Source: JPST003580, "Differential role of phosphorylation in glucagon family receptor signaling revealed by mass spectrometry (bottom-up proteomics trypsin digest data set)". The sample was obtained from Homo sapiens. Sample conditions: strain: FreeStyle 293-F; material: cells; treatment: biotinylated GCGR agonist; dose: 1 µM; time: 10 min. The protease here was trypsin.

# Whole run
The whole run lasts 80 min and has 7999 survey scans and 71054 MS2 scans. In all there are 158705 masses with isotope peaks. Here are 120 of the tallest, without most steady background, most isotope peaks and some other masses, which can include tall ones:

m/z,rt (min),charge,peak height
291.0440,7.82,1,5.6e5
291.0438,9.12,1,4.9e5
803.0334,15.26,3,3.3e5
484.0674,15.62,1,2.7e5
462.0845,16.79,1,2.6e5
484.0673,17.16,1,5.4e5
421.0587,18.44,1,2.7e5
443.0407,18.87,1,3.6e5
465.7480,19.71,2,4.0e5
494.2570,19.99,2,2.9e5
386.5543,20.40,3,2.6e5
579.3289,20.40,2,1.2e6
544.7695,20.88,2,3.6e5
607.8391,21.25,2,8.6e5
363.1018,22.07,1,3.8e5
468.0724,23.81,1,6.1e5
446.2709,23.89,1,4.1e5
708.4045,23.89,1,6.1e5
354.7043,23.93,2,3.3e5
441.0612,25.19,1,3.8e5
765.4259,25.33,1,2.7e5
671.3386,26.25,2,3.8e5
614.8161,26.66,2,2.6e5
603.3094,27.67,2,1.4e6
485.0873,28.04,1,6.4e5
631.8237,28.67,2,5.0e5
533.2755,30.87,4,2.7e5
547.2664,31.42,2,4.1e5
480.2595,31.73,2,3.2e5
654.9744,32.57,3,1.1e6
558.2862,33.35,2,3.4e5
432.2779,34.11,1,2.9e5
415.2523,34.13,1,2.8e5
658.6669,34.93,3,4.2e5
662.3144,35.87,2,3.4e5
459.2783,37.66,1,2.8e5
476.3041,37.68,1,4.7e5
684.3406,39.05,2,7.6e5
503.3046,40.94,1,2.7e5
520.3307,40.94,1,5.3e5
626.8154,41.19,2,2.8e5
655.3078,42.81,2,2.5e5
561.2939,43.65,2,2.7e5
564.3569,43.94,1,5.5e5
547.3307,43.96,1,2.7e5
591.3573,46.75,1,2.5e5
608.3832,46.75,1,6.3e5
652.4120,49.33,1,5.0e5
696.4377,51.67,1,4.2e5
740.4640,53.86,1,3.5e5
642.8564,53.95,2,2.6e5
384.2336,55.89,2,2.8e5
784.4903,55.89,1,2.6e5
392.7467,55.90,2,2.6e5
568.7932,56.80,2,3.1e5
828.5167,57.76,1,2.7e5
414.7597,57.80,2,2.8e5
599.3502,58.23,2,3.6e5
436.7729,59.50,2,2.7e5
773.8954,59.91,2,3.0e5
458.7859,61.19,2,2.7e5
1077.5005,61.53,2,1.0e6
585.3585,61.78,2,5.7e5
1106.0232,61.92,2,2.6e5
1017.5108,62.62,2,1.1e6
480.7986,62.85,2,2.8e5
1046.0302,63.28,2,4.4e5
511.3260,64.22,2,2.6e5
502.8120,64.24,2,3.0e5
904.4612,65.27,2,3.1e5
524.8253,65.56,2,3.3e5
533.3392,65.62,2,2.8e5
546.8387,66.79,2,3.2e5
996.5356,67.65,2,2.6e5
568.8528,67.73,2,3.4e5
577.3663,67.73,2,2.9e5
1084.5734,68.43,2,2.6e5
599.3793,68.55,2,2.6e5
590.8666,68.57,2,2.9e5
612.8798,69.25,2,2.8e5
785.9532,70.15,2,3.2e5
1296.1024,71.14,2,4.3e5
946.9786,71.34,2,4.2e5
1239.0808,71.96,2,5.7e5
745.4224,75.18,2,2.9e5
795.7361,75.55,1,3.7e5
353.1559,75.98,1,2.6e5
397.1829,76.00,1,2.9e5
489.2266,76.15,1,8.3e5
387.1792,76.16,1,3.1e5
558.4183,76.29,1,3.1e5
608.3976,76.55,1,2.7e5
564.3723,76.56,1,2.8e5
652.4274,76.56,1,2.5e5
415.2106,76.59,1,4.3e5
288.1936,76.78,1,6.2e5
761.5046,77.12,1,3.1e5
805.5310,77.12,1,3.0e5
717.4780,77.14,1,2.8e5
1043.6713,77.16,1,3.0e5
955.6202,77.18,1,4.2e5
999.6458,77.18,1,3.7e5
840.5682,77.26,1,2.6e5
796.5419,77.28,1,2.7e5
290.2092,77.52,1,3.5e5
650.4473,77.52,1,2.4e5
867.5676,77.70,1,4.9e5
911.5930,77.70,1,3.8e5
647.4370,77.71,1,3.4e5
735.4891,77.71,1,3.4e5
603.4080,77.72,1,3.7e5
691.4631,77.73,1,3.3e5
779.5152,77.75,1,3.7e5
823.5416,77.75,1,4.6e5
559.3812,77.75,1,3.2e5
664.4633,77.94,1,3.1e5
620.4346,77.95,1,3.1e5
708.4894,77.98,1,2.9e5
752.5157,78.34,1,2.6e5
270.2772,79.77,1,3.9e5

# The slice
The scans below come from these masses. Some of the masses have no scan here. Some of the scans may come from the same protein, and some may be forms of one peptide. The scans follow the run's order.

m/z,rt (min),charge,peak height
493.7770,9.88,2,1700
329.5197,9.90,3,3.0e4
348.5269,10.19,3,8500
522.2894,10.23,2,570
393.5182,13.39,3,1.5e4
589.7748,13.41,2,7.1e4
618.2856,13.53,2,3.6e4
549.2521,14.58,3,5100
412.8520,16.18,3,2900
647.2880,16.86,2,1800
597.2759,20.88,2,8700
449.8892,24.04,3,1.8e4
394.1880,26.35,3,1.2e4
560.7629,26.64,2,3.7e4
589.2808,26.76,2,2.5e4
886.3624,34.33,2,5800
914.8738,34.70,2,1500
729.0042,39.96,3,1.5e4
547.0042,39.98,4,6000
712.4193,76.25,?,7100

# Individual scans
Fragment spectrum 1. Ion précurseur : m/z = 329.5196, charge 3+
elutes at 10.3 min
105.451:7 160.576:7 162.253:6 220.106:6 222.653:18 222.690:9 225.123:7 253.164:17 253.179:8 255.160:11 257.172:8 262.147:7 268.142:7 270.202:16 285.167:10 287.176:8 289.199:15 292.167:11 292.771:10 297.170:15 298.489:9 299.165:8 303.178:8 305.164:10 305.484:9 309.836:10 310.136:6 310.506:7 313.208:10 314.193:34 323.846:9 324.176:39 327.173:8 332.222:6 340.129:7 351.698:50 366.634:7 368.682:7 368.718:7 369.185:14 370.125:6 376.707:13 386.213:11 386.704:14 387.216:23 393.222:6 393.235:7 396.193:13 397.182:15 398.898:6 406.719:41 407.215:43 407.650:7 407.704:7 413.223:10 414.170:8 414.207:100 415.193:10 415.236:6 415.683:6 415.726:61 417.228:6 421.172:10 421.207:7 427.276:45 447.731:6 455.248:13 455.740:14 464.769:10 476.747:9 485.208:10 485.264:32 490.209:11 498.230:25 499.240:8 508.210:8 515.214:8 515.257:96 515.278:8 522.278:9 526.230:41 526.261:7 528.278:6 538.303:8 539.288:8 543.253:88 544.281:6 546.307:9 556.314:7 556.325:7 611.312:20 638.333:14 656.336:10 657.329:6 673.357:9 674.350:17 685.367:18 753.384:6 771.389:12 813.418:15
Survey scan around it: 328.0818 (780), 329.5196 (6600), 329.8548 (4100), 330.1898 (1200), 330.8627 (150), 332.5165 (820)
Fragment annotation:
  222.653 y3++
  287.176 y4++
  351.698 y5++
  415.726 y6++
  285.167 b2
  414.207 b3
  543.253 b4
  656.336 b5
  406.719 b6++
  313.208 y2-H2O
  314.193 y2-NH3
  427.276 y3-NH3
  556.325 y4-NH3
  685.367 y5-NH3
  813.418 y6-NH3
  407.215 y6-NH3++
  268.142 b2-NH3
  396.193 b3-H2O
  397.182 b3-NH3
  526.230 b4-NH3
  638.333 b5-H2O
  257.172 a2
  386.213 a3
  515.257 a4
  323.846 parent-NH3+++
  528.278 int(EELR)
Assignment: RQEELRR
Confidence in the match: 99%
From: Splicing factor, proline- and glutamine-rich (SFPQ, P23246) (or a close relative)

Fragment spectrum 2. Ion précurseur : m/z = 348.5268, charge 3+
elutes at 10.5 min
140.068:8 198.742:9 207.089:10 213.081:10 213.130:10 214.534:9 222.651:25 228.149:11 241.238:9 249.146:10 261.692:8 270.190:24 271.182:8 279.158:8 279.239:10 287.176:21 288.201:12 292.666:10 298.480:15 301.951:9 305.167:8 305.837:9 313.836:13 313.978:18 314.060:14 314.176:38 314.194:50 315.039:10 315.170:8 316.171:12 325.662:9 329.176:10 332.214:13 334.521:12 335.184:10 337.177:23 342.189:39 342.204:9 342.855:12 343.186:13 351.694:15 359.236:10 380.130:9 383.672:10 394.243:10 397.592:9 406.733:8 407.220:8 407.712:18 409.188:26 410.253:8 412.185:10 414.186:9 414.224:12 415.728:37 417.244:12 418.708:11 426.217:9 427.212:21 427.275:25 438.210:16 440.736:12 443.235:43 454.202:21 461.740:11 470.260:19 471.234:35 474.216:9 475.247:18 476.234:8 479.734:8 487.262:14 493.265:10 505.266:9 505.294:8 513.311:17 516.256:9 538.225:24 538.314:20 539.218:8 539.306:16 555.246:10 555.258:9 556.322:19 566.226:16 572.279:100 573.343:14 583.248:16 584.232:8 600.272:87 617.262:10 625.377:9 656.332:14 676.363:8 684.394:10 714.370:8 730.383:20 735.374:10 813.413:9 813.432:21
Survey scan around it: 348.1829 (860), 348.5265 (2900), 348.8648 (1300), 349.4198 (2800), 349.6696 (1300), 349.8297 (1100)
Compared with scan 1, this peptide measures about 57.02 Da heavier. Recurring here: that scan's y3++, y4++, y5++ and y6++. Moved by the same mass: scan 1's b2 to 342.189, b3 to 471.234, b4 to 600.272.
Fragment annotation:
  222.651 y3++
  573.343 y4
  287.176 y4++
  351.694 y5++
  415.728 y6++
  342.189 b2
  471.234 b3
  600.272 b4
  427.275 y3-NH3
  556.322 y4-NH3
  343.186 y5-NH3++
  813.413 y6-NH3
  407.220 y6-NH3++
  454.202 b3-NH3
  583.248 b4-NH3
  314.194 a2
  443.235 a3
  572.279 a4
  342.855 parent-NH3+++
Assignment: (cam)-RQEELRR
Confidence in the match: 85%
From: Splicing factor, proline- and glutamine-rich (SFPQ, P23246) (or a close relative)

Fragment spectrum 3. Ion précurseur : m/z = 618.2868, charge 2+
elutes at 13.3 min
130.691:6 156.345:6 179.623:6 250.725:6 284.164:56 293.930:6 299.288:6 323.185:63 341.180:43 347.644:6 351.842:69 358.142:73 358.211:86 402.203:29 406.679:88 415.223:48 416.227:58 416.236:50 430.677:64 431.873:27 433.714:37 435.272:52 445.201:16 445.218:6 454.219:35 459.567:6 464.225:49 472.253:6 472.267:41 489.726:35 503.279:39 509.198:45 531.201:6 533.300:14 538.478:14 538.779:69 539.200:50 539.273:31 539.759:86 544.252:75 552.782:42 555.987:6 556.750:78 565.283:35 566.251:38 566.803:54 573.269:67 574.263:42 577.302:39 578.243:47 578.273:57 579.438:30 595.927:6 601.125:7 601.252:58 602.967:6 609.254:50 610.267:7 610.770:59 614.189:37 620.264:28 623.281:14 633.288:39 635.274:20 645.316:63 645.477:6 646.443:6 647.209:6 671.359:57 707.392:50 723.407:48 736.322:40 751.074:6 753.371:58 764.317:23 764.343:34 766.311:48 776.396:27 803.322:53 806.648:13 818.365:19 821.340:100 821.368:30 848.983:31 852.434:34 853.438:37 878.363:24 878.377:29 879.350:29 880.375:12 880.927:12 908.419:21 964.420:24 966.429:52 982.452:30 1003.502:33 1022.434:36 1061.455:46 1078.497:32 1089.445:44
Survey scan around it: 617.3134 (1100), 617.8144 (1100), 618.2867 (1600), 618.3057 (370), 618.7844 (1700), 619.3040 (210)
Fragment annotation:
  358.211 y3
  415.223 y4
  764.343 y6
  1022.434 y8
  635.274 b5
  821.340 b6
  878.363 b7
  1089.445 b9
  341.180 y3-NH3
  803.322 b6-H2O
  430.677 b7-H2O++
  1061.455 a9
Assignment: GREEYE(cam)GPNK
Confidence in the match: 50%
From: Splicing factor, proline- and glutamine-rich (SFPQ, P23246), if the peptide is right

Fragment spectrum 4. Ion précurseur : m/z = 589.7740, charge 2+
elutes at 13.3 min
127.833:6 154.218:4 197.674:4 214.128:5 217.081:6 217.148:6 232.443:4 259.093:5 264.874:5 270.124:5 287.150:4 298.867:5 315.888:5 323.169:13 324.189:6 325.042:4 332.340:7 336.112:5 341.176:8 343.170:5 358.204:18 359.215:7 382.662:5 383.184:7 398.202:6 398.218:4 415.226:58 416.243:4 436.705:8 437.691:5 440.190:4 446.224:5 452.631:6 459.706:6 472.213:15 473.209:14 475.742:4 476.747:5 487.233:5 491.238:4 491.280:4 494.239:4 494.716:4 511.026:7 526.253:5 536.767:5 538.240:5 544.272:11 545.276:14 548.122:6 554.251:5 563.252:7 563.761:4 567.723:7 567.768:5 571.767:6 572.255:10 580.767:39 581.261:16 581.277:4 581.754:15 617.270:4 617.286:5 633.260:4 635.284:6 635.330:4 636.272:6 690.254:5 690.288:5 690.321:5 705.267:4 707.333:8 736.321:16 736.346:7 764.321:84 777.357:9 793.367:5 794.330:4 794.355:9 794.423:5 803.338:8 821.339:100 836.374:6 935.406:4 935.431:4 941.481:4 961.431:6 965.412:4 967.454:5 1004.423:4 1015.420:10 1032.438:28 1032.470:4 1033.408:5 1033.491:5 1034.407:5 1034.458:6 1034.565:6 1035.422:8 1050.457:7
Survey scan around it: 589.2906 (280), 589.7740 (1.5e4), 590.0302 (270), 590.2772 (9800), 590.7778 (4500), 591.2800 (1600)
Fragment annotation:
  358.204 y3
  415.226 y4
  544.272 y5
  707.333 y6
  836.374 y7
  965.412 y8
  214.128 b2
  343.170 b3
  472.213 b4
  635.284 b5
  764.321 b6
  382.662 b6++
  821.339 b7
  459.706 b8++
  1032.438 b9
  341.176 y3-NH3
  398.202 y4-NH3
  526.253 y5-H2O
  690.321 y6-NH3
  617.270 b5-H2O
  803.338 b7-H2O
  1015.420 b9-NH3
  736.321 a6
  580.767 parent-H2O++
  581.261 parent-NH3++
  259.093 int(EE)
Assignment: GREEYEGPNK
Confidence in the match: 99%
From: Splicing factor, proline- and glutamine-rich (SFPQ, P23246)

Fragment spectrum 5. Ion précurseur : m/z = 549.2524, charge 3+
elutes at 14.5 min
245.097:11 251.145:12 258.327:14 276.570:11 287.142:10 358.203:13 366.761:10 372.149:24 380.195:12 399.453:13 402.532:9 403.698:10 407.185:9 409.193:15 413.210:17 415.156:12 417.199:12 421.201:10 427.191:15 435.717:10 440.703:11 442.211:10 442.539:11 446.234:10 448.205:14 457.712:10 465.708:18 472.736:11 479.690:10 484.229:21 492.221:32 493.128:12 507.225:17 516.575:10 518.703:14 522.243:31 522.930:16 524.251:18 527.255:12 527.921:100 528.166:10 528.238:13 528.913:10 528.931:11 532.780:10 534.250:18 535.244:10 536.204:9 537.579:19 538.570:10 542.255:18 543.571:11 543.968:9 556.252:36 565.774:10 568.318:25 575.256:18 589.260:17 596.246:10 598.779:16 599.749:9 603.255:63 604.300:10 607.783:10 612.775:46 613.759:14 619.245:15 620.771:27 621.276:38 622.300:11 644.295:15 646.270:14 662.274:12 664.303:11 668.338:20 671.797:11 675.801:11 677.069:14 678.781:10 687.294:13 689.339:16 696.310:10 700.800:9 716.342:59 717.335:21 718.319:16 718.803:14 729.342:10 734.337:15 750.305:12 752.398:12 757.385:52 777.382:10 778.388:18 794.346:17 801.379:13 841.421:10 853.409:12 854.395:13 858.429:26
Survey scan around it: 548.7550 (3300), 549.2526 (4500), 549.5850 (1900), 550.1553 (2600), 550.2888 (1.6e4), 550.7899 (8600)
Fragment annotation:
  465.708 y7++
  522.243 y8++
  603.255 b4
  716.342 b5
  853.409 b6
  484.229 b7++
  612.775 b9++
  662.274 y5-NH3
  575.256 a4
  527.921 parent-CH4SO+++
  543.571 parent-NH3+++
Assignment: (cam)-RMEELHNQEM(ox)QK
Confidence in the match: 25%
Runners-up: RMEE(cam)LHNQEM(ox)QK, probability 5%
Too few site-determining ions to place the modification firmly.
From: Splicing factor, proline- and glutamine-rich (SFPQ, P23246), if the peptide is right

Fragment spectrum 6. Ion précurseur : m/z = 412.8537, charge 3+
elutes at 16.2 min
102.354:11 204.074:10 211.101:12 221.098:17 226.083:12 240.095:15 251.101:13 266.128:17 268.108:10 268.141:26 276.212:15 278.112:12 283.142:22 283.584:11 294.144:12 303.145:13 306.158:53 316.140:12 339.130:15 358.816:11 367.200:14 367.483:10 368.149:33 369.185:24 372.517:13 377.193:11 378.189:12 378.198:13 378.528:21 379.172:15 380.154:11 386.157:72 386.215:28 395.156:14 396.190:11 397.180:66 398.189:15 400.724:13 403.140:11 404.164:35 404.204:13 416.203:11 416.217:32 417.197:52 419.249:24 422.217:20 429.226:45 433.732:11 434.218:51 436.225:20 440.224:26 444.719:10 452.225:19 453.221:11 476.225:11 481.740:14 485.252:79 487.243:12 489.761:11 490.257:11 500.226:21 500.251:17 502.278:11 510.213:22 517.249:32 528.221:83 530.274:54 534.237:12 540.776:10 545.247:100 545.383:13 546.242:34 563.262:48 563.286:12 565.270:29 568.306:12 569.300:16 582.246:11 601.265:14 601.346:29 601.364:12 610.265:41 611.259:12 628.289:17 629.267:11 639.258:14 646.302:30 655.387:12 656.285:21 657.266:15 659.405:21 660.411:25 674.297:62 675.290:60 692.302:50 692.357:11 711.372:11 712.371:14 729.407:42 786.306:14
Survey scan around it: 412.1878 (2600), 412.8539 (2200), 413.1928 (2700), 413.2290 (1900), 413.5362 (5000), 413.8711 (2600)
Fragment annotation:
  306.158 y2
  434.218 y3
  563.262 y4
  692.302 y5
  545.247 b4
  674.297 b5
  417.197 y3-NH3
  546.242 y4-NH3
  268.141 b2-NH3
  397.180 b3-NH3
  528.221 b4-NH3
  656.285 b5-H2O
  657.266 b5-NH3
  786.306 b6-NH3
  386.215 a3
  646.302 a5
Assignment: QREMEEQMR
Confidence in the match: 99%
From: Splicing factor, proline- and glutamine-rich (SFPQ, P23246)

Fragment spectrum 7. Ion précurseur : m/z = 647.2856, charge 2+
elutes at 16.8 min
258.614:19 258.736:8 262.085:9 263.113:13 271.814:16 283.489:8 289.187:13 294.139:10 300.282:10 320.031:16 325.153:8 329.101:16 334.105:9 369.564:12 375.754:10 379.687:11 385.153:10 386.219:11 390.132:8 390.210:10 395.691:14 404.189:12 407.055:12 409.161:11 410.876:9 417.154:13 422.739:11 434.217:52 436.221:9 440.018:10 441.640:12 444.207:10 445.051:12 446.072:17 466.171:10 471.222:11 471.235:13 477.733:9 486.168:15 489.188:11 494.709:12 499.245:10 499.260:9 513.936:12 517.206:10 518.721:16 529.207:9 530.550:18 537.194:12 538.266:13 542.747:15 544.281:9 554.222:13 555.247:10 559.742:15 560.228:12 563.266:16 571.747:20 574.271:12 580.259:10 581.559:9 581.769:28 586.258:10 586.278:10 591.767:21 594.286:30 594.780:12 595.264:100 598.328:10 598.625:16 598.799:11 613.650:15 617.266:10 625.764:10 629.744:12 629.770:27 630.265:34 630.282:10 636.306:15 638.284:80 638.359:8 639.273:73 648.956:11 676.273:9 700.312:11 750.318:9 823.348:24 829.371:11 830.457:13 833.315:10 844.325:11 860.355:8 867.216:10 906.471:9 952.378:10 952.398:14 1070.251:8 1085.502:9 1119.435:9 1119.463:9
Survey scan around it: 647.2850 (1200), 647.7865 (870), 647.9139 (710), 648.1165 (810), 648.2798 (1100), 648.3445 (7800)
Fragment annotation:
  434.217 y3
  563.266 y4
  823.348 y6
  952.378 y7
  471.235 b3
  860.355 b6
  494.709 b7++
  1119.463 b8
  560.228 b8++
  638.284 parent-H2O++
Assignment: (cam)-QREMEEQMR
Confidence in the match: 35%
From: Splicing factor, proline- and glutamine-rich (SFPQ, P23246), if the peptide is right

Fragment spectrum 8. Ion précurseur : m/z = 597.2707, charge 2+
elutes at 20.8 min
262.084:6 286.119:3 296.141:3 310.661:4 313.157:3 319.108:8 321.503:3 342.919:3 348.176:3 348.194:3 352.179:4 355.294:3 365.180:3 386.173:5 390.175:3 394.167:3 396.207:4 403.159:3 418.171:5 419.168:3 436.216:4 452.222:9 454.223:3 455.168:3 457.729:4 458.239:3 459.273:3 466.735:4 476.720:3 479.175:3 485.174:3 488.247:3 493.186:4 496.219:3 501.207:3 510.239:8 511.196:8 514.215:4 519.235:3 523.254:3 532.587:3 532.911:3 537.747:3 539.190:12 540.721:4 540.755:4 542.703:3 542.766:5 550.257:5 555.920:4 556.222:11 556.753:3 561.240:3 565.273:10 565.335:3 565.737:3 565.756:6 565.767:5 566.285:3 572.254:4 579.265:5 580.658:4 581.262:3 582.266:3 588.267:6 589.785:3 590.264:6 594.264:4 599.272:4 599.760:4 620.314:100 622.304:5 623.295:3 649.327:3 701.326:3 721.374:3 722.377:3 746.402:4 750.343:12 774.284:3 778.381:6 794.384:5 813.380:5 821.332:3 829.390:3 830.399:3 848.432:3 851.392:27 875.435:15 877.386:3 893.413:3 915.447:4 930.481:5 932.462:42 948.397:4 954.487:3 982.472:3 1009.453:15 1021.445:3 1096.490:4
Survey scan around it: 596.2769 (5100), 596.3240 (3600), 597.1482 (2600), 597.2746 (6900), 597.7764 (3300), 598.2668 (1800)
Fragment annotation:
  452.222 y4
  523.254 y5
  620.314 y6
  310.661 y6++
  721.374 y7
  778.381 y8
  875.435 y9
  932.462 y10
  466.735 y10++
  262.084 b2
  319.108 b3
  352.179 y7-H2O++
  915.447 y10-NH3
  457.729 y10-H2O++
  455.168 b5-H2O
  556.222 b6-H2O
  565.273 parent-CH4SO++
  588.267 parent-H2O++
Assignment: (cam)-GM(ox)GPGTPAGYGR
Confidence in the match: 80%
From: Splicing factor, proline- and glutamine-rich (SFPQ, P23246), if the peptide is right

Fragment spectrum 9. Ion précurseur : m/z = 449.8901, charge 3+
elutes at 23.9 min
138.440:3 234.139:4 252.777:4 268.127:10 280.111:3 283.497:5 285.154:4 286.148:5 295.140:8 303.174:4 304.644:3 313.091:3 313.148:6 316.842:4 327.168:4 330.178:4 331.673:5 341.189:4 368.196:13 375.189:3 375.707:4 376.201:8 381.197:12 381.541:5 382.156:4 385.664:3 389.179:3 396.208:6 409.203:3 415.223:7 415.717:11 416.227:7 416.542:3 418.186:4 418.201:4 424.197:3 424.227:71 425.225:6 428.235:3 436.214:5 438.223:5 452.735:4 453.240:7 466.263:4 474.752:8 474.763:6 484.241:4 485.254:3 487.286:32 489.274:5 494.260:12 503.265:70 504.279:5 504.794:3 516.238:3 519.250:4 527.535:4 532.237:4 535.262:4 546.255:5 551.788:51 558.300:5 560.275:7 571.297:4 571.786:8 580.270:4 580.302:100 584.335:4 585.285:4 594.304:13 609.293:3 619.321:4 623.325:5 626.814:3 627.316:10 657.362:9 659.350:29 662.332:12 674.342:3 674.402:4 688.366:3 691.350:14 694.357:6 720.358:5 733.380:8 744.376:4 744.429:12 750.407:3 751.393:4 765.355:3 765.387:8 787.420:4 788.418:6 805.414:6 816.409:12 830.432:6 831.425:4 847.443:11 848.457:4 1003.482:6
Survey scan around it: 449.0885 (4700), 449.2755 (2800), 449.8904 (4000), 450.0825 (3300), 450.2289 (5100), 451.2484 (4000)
Fragment annotation:
  750.407 y7
  375.707 y7++
  847.443 y8
  424.227 y8++
  474.752 y9++
  503.265 y10++
  551.788 y11++
  368.196 y11+++
  580.302 y12++
  662.332 y6-NH3
  331.673 y6-NH3++
  733.380 y7-NH3
  830.432 y8-NH3
  415.717 y8-NH3++
  494.260 y10-H2O++
  571.297 y12-H2O++
  571.786 y12-NH3++
  382.156 b5-H2O
  313.148 int(GPGT)
  327.168 int(GTPA)
  389.179 int(PAGY)
Assignment: GMGPGTPAGYGR(me)GR
Confidence in the match: 75%
Runners-up: GMGPGTPAGYGRGR(me), probability 10%
Too few site-determining ions to place the modification firmly.
From: Splicing factor, proline- and glutamine-rich (SFPQ, P23246)

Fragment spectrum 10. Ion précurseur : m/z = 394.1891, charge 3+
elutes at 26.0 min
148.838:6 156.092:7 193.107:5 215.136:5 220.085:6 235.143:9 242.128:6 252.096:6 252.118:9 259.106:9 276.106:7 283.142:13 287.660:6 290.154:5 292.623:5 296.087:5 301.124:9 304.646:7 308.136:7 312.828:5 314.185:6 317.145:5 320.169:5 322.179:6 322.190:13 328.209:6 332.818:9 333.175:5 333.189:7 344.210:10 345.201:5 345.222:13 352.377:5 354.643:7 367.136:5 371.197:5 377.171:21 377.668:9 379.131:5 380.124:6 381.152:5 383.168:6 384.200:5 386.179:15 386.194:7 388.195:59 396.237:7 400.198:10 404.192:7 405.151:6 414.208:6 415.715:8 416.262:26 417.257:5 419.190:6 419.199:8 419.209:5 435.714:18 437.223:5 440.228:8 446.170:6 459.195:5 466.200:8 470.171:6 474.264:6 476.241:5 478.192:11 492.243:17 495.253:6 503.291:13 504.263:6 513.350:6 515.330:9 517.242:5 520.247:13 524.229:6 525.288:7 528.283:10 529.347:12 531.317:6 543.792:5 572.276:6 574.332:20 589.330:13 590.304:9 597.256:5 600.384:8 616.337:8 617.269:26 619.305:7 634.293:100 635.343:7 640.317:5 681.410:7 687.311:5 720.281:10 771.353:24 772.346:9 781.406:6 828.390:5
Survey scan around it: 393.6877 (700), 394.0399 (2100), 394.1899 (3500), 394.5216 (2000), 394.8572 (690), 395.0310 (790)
Fragment annotation: none
Assignment: no reliable match

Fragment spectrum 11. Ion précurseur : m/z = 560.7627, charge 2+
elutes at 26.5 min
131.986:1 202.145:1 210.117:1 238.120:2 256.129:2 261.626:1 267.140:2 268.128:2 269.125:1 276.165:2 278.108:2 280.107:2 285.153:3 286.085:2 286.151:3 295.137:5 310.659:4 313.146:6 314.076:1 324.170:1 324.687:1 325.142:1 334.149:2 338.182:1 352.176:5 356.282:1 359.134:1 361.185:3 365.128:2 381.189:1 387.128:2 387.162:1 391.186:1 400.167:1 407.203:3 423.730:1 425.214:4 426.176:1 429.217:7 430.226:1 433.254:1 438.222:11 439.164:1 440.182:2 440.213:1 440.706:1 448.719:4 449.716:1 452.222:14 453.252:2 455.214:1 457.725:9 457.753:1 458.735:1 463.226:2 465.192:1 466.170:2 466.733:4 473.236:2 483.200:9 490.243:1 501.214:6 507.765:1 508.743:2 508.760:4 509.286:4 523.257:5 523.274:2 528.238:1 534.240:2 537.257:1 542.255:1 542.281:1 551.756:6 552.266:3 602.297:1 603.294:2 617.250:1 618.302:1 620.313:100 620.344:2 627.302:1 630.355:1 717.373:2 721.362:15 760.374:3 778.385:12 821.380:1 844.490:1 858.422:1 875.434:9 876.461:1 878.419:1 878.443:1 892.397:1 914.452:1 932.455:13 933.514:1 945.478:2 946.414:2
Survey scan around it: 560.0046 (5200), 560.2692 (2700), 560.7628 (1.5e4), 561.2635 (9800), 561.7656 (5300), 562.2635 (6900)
Fragment annotation:
  452.222 y4
  523.257 y5
  620.313 y6
  310.659 y6++
  721.362 y7
  361.185 y7++
  778.385 y8
  875.434 y9
  438.222 y9++
  932.455 y10
  466.733 y10++
  400.167 b5
  501.214 b6
  946.414 b11
  603.294 y6-NH3
  352.176 y7-H2O++
  760.374 y8-H2O
  381.189 y8-NH3++
  858.422 y9-NH3
  429.217 y9-H2O++
  914.452 y10-H2O
  457.725 y10-H2O++
  483.200 b6-H2O
  551.756 parent-H2O++
  238.120 int(PGT-H2O)
  256.129 int(PGT)
Assignment: GMGPGTPAGYGR
Confidence in the match: 99%
From: Splicing factor, proline- and glutamine-rich (SFPQ, P23246)

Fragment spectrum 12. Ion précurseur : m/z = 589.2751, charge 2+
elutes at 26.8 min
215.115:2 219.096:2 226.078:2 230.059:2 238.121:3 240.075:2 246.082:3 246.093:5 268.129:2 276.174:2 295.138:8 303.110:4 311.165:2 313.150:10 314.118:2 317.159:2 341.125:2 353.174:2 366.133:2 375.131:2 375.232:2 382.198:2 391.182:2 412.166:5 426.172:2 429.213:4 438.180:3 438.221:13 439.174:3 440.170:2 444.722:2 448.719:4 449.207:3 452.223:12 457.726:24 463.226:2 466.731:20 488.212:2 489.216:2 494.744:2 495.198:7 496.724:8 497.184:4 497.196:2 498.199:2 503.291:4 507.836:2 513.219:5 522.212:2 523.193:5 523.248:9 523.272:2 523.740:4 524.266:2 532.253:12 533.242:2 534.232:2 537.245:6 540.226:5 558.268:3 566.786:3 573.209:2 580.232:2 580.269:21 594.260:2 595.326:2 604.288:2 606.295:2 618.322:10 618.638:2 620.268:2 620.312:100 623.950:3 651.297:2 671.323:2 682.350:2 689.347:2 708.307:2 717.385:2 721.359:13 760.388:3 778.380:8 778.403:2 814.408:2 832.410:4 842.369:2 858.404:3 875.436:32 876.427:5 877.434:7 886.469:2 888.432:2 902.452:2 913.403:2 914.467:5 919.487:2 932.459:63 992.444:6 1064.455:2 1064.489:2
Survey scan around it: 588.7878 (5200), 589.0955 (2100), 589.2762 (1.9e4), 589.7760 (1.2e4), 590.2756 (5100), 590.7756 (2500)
Against scan 11, the neutral mass is about 57.02 Da heavier. Recurring here: scan 11's y4, y6, y7, y8, y9, y9++, y10 and y10++.
Fragment annotation:
  452.223 y4
  620.312 y6
  721.359 y7
  778.380 y8
  875.436 y9
  438.221 y9++
  932.459 y10
  466.731 y10++
  532.253 y11++
  246.093 b2
  303.110 b3
  215.115 y2-NH3
  858.404 y9-NH3
  429.213 y9-H2O++
  457.726 y10-H2O++
  523.248 y11-H2O++
  523.740 y11-NH3++
  439.174 b5-H2O
  540.226 b6-H2O
  708.307 b8-H2O
  580.269 parent-H2O++
  313.150 int(GPGT)
Assignment: (cam)-GMGPGTPAGYGR
Confidence in the match: 80%
From: Splicing factor, proline- and glutamine-rich (SFPQ, P23246), if the peptide is right

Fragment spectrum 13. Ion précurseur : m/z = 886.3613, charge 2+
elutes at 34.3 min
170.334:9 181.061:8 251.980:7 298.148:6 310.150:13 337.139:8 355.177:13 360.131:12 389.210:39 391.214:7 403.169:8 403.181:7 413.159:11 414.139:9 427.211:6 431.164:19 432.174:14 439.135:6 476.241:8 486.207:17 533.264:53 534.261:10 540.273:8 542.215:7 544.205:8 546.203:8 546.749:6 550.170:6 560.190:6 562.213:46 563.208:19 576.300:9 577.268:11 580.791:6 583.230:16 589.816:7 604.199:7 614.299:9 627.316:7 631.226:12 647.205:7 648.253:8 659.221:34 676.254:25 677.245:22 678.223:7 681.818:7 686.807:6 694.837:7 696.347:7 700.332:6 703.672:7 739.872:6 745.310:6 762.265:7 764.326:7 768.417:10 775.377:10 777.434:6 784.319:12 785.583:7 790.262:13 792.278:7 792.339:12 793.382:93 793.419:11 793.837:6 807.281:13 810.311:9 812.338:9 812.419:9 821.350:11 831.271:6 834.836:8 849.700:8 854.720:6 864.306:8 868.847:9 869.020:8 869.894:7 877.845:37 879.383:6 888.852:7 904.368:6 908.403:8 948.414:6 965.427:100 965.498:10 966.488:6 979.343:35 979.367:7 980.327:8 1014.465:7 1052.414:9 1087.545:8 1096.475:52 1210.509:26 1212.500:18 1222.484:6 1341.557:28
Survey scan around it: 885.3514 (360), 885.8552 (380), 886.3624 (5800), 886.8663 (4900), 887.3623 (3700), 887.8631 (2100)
Fragment annotation:
  389.210 y4
  476.241 y5
  533.264 y6
  793.382 y8
  908.403 y9
  965.427 y10
  1096.475 y11
  1210.509 y12
  1341.557 y13
  792.339 y17++
  360.131 b5
  431.164 b6
  562.213 b7
  676.254 b8
  807.281 b9
  864.306 b10
  979.343 b11
  775.377 y8-H2O
  948.414 y10-NH3
  812.338 y18-NH3++
  413.159 b6-H2O
  544.205 b7-H2O
  659.221 b8-NH3
  790.262 b9-NH3
  648.253 a8
  877.845 parent-NH3++
Assignment: MGGGGAMNMGDPYGSGGQK
Confidence in the match: 99%
From: Splicing factor, proline- and glutamine-rich (SFPQ, P23246)

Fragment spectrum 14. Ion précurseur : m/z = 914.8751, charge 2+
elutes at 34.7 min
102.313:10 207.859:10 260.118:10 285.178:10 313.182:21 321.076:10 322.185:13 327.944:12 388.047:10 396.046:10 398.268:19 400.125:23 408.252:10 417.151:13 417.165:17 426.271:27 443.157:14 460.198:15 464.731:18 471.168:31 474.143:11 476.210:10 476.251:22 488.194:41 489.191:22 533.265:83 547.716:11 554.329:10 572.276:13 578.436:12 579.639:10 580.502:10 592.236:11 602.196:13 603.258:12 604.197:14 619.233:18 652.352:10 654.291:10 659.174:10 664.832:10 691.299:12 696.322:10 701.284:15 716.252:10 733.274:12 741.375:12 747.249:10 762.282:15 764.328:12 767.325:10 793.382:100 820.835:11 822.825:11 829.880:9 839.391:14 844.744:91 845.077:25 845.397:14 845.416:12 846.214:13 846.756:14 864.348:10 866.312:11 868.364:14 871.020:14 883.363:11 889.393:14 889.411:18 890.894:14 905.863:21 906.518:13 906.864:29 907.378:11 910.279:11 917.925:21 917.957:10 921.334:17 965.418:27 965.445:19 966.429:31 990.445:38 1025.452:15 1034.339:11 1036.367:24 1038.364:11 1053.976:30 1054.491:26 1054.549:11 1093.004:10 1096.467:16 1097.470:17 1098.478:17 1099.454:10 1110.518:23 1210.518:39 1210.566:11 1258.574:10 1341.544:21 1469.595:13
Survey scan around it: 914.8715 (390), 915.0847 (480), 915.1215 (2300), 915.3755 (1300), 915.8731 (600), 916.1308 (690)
Against scan 13, the neutral mass is about 57.03 Da heavier. Shared peaks include that scan's y5, y6, y8, y10, y11, y12 and y13. Shifted by that mass: that scan's b5 to 417.151, b6 to 488.194, b7 to 619.233, b8 to 733.274, b10 to 921.334.
Fragment annotation:
  476.251 y5
  533.265 y6
  696.322 y7
  793.382 y8
  965.445 y10
  1096.467 y11
  1210.518 y12
  1341.544 y13
  1469.595 y15
  820.835 y18++
  417.151 b5
  488.194 b6
  619.233 b7
  733.274 b8
  921.334 b10
  1036.367 b11
  716.252 b8-NH3
  460.198 a6
  905.863 parent-H2O++
  1097.470 y11 isotope
  1098.478 y11 2nd isotope
Assignment: (cam)-MGGGGAMNMGDPYGSGGQK
Confidence in the match: 60%
From: Splicing factor, proline- and glutamine-rich (SFPQ, P23246), if the peptide is right

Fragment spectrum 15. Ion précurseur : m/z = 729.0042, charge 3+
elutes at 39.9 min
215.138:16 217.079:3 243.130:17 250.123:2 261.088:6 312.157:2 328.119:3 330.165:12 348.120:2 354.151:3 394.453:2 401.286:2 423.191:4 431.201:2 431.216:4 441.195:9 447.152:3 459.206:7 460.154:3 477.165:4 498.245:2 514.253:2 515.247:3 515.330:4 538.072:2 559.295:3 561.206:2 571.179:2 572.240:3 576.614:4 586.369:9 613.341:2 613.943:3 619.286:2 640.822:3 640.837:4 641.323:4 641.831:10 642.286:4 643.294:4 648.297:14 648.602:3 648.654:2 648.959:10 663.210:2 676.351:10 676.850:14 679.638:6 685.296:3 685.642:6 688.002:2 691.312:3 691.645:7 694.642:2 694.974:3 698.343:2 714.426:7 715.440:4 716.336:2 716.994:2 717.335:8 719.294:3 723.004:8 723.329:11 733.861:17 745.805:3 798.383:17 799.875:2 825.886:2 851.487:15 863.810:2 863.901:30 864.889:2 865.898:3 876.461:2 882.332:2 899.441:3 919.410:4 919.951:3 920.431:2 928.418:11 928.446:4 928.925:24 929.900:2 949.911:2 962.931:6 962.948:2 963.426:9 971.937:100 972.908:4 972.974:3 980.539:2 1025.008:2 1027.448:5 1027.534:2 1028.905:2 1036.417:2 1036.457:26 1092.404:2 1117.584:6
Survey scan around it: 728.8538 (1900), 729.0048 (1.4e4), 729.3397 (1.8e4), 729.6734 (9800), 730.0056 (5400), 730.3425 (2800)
Fragment annotation:
  401.286 y3
  515.330 y4
  586.369 y5
  714.426 y6
  851.487 y7
  980.539 y8
  1117.584 y9
  559.295 y9++
  640.822 y10++
  676.351 y11++
  733.861 y12++
  798.383 y13++
  863.901 y14++
  928.418 y15++
  619.286 y15+++
  971.937 y16++
  648.297 y16+++
  1036.457 y17++
  691.312 y17+++
  243.130 b2
  330.165 b3
  459.206 b4
  719.294 b6
  919.410 y15-H2O++
  962.931 y16-H2O++
  963.426 y16-NH3++
  1027.448 y17-H2O++
  312.157 b3-H2O
  441.195 b4-H2O
  572.240 b5-H2O
  215.138 a2
  431.216 a4
  723.004 parent-H2O+++
  723.329 parent-NH3+++
  261.088 int(EM)
  348.120 int(SEM)
  447.152 int(MEDA)
  477.165 int(ESEM)
  641.323 y10++ isotope
  676.850 y11++ isotope
  691.645 y17+++ isotope
Assignment: LESEMEDAYHEHQANLLR
Confidence in the match: 99%
From: Splicing factor, proline- and glutamine-rich (SFPQ, P23246)

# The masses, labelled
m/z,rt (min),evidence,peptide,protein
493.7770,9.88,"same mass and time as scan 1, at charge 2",RQEELRR,SFPQ (or a close relative)
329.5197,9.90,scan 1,RQEELRR,SFPQ (or a close relative)
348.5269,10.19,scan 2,(cam)-RQEELRR,SFPQ (or a close relative)
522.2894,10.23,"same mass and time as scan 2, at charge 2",(cam)-RQEELRR,SFPQ (or a close relative)
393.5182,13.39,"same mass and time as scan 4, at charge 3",GREEYEGPNK,SFPQ
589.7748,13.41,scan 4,GREEYEGPNK,SFPQ
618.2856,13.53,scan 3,GREEYE(cam)GPNK (uncertain),"SFPQ, if the peptide is right"
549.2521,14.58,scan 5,(cam)-RMEELHNQEM(ox)QK (only a guess),"SFPQ, if the peptide is right"
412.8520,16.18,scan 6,QREMEEQMR,SFPQ
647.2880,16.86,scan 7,(cam)-QREMEEQMR (only a guess),"SFPQ, if the peptide is right"
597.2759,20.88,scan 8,(cam)-GM(ox)GPGTPAGYGR (uncertain),"SFPQ, if the peptide is right"
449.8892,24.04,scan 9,GMGPGTPAGYGR(me)GR (site uncertain),SFPQ
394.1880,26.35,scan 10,unassigned,-
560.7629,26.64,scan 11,GMGPGTPAGYGR,SFPQ
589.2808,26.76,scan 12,(cam)-GMGPGTPAGYGR (uncertain),"SFPQ, if the peptide is right"
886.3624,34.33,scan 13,MGGGGAMNMGDPYGSGGQK,SFPQ
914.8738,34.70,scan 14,(cam)-MGGGGAMNMGDPYGSGGQK (uncertain),"SFPQ, if the peptide is right"
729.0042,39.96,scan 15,LESEMEDAYHEHQANLLR,SFPQ
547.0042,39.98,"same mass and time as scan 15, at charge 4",LESEMEDAYHEHQANLLR,SFPQ
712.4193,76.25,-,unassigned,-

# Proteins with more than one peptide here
- Scans 1, 2, 4, 6, 9, 11, 13 and 15: 7 peptides of Splicing factor, proline- and glutamine-rich (SFPQ, P23246). These scans cover residues 519-536, 542-548, 582-590, 612-630 and 682-703 of its 707 residues. 1 of the peptides could also come from a close relative. Scans 3, 5, 7, 8, 12 and 14 may belong here too.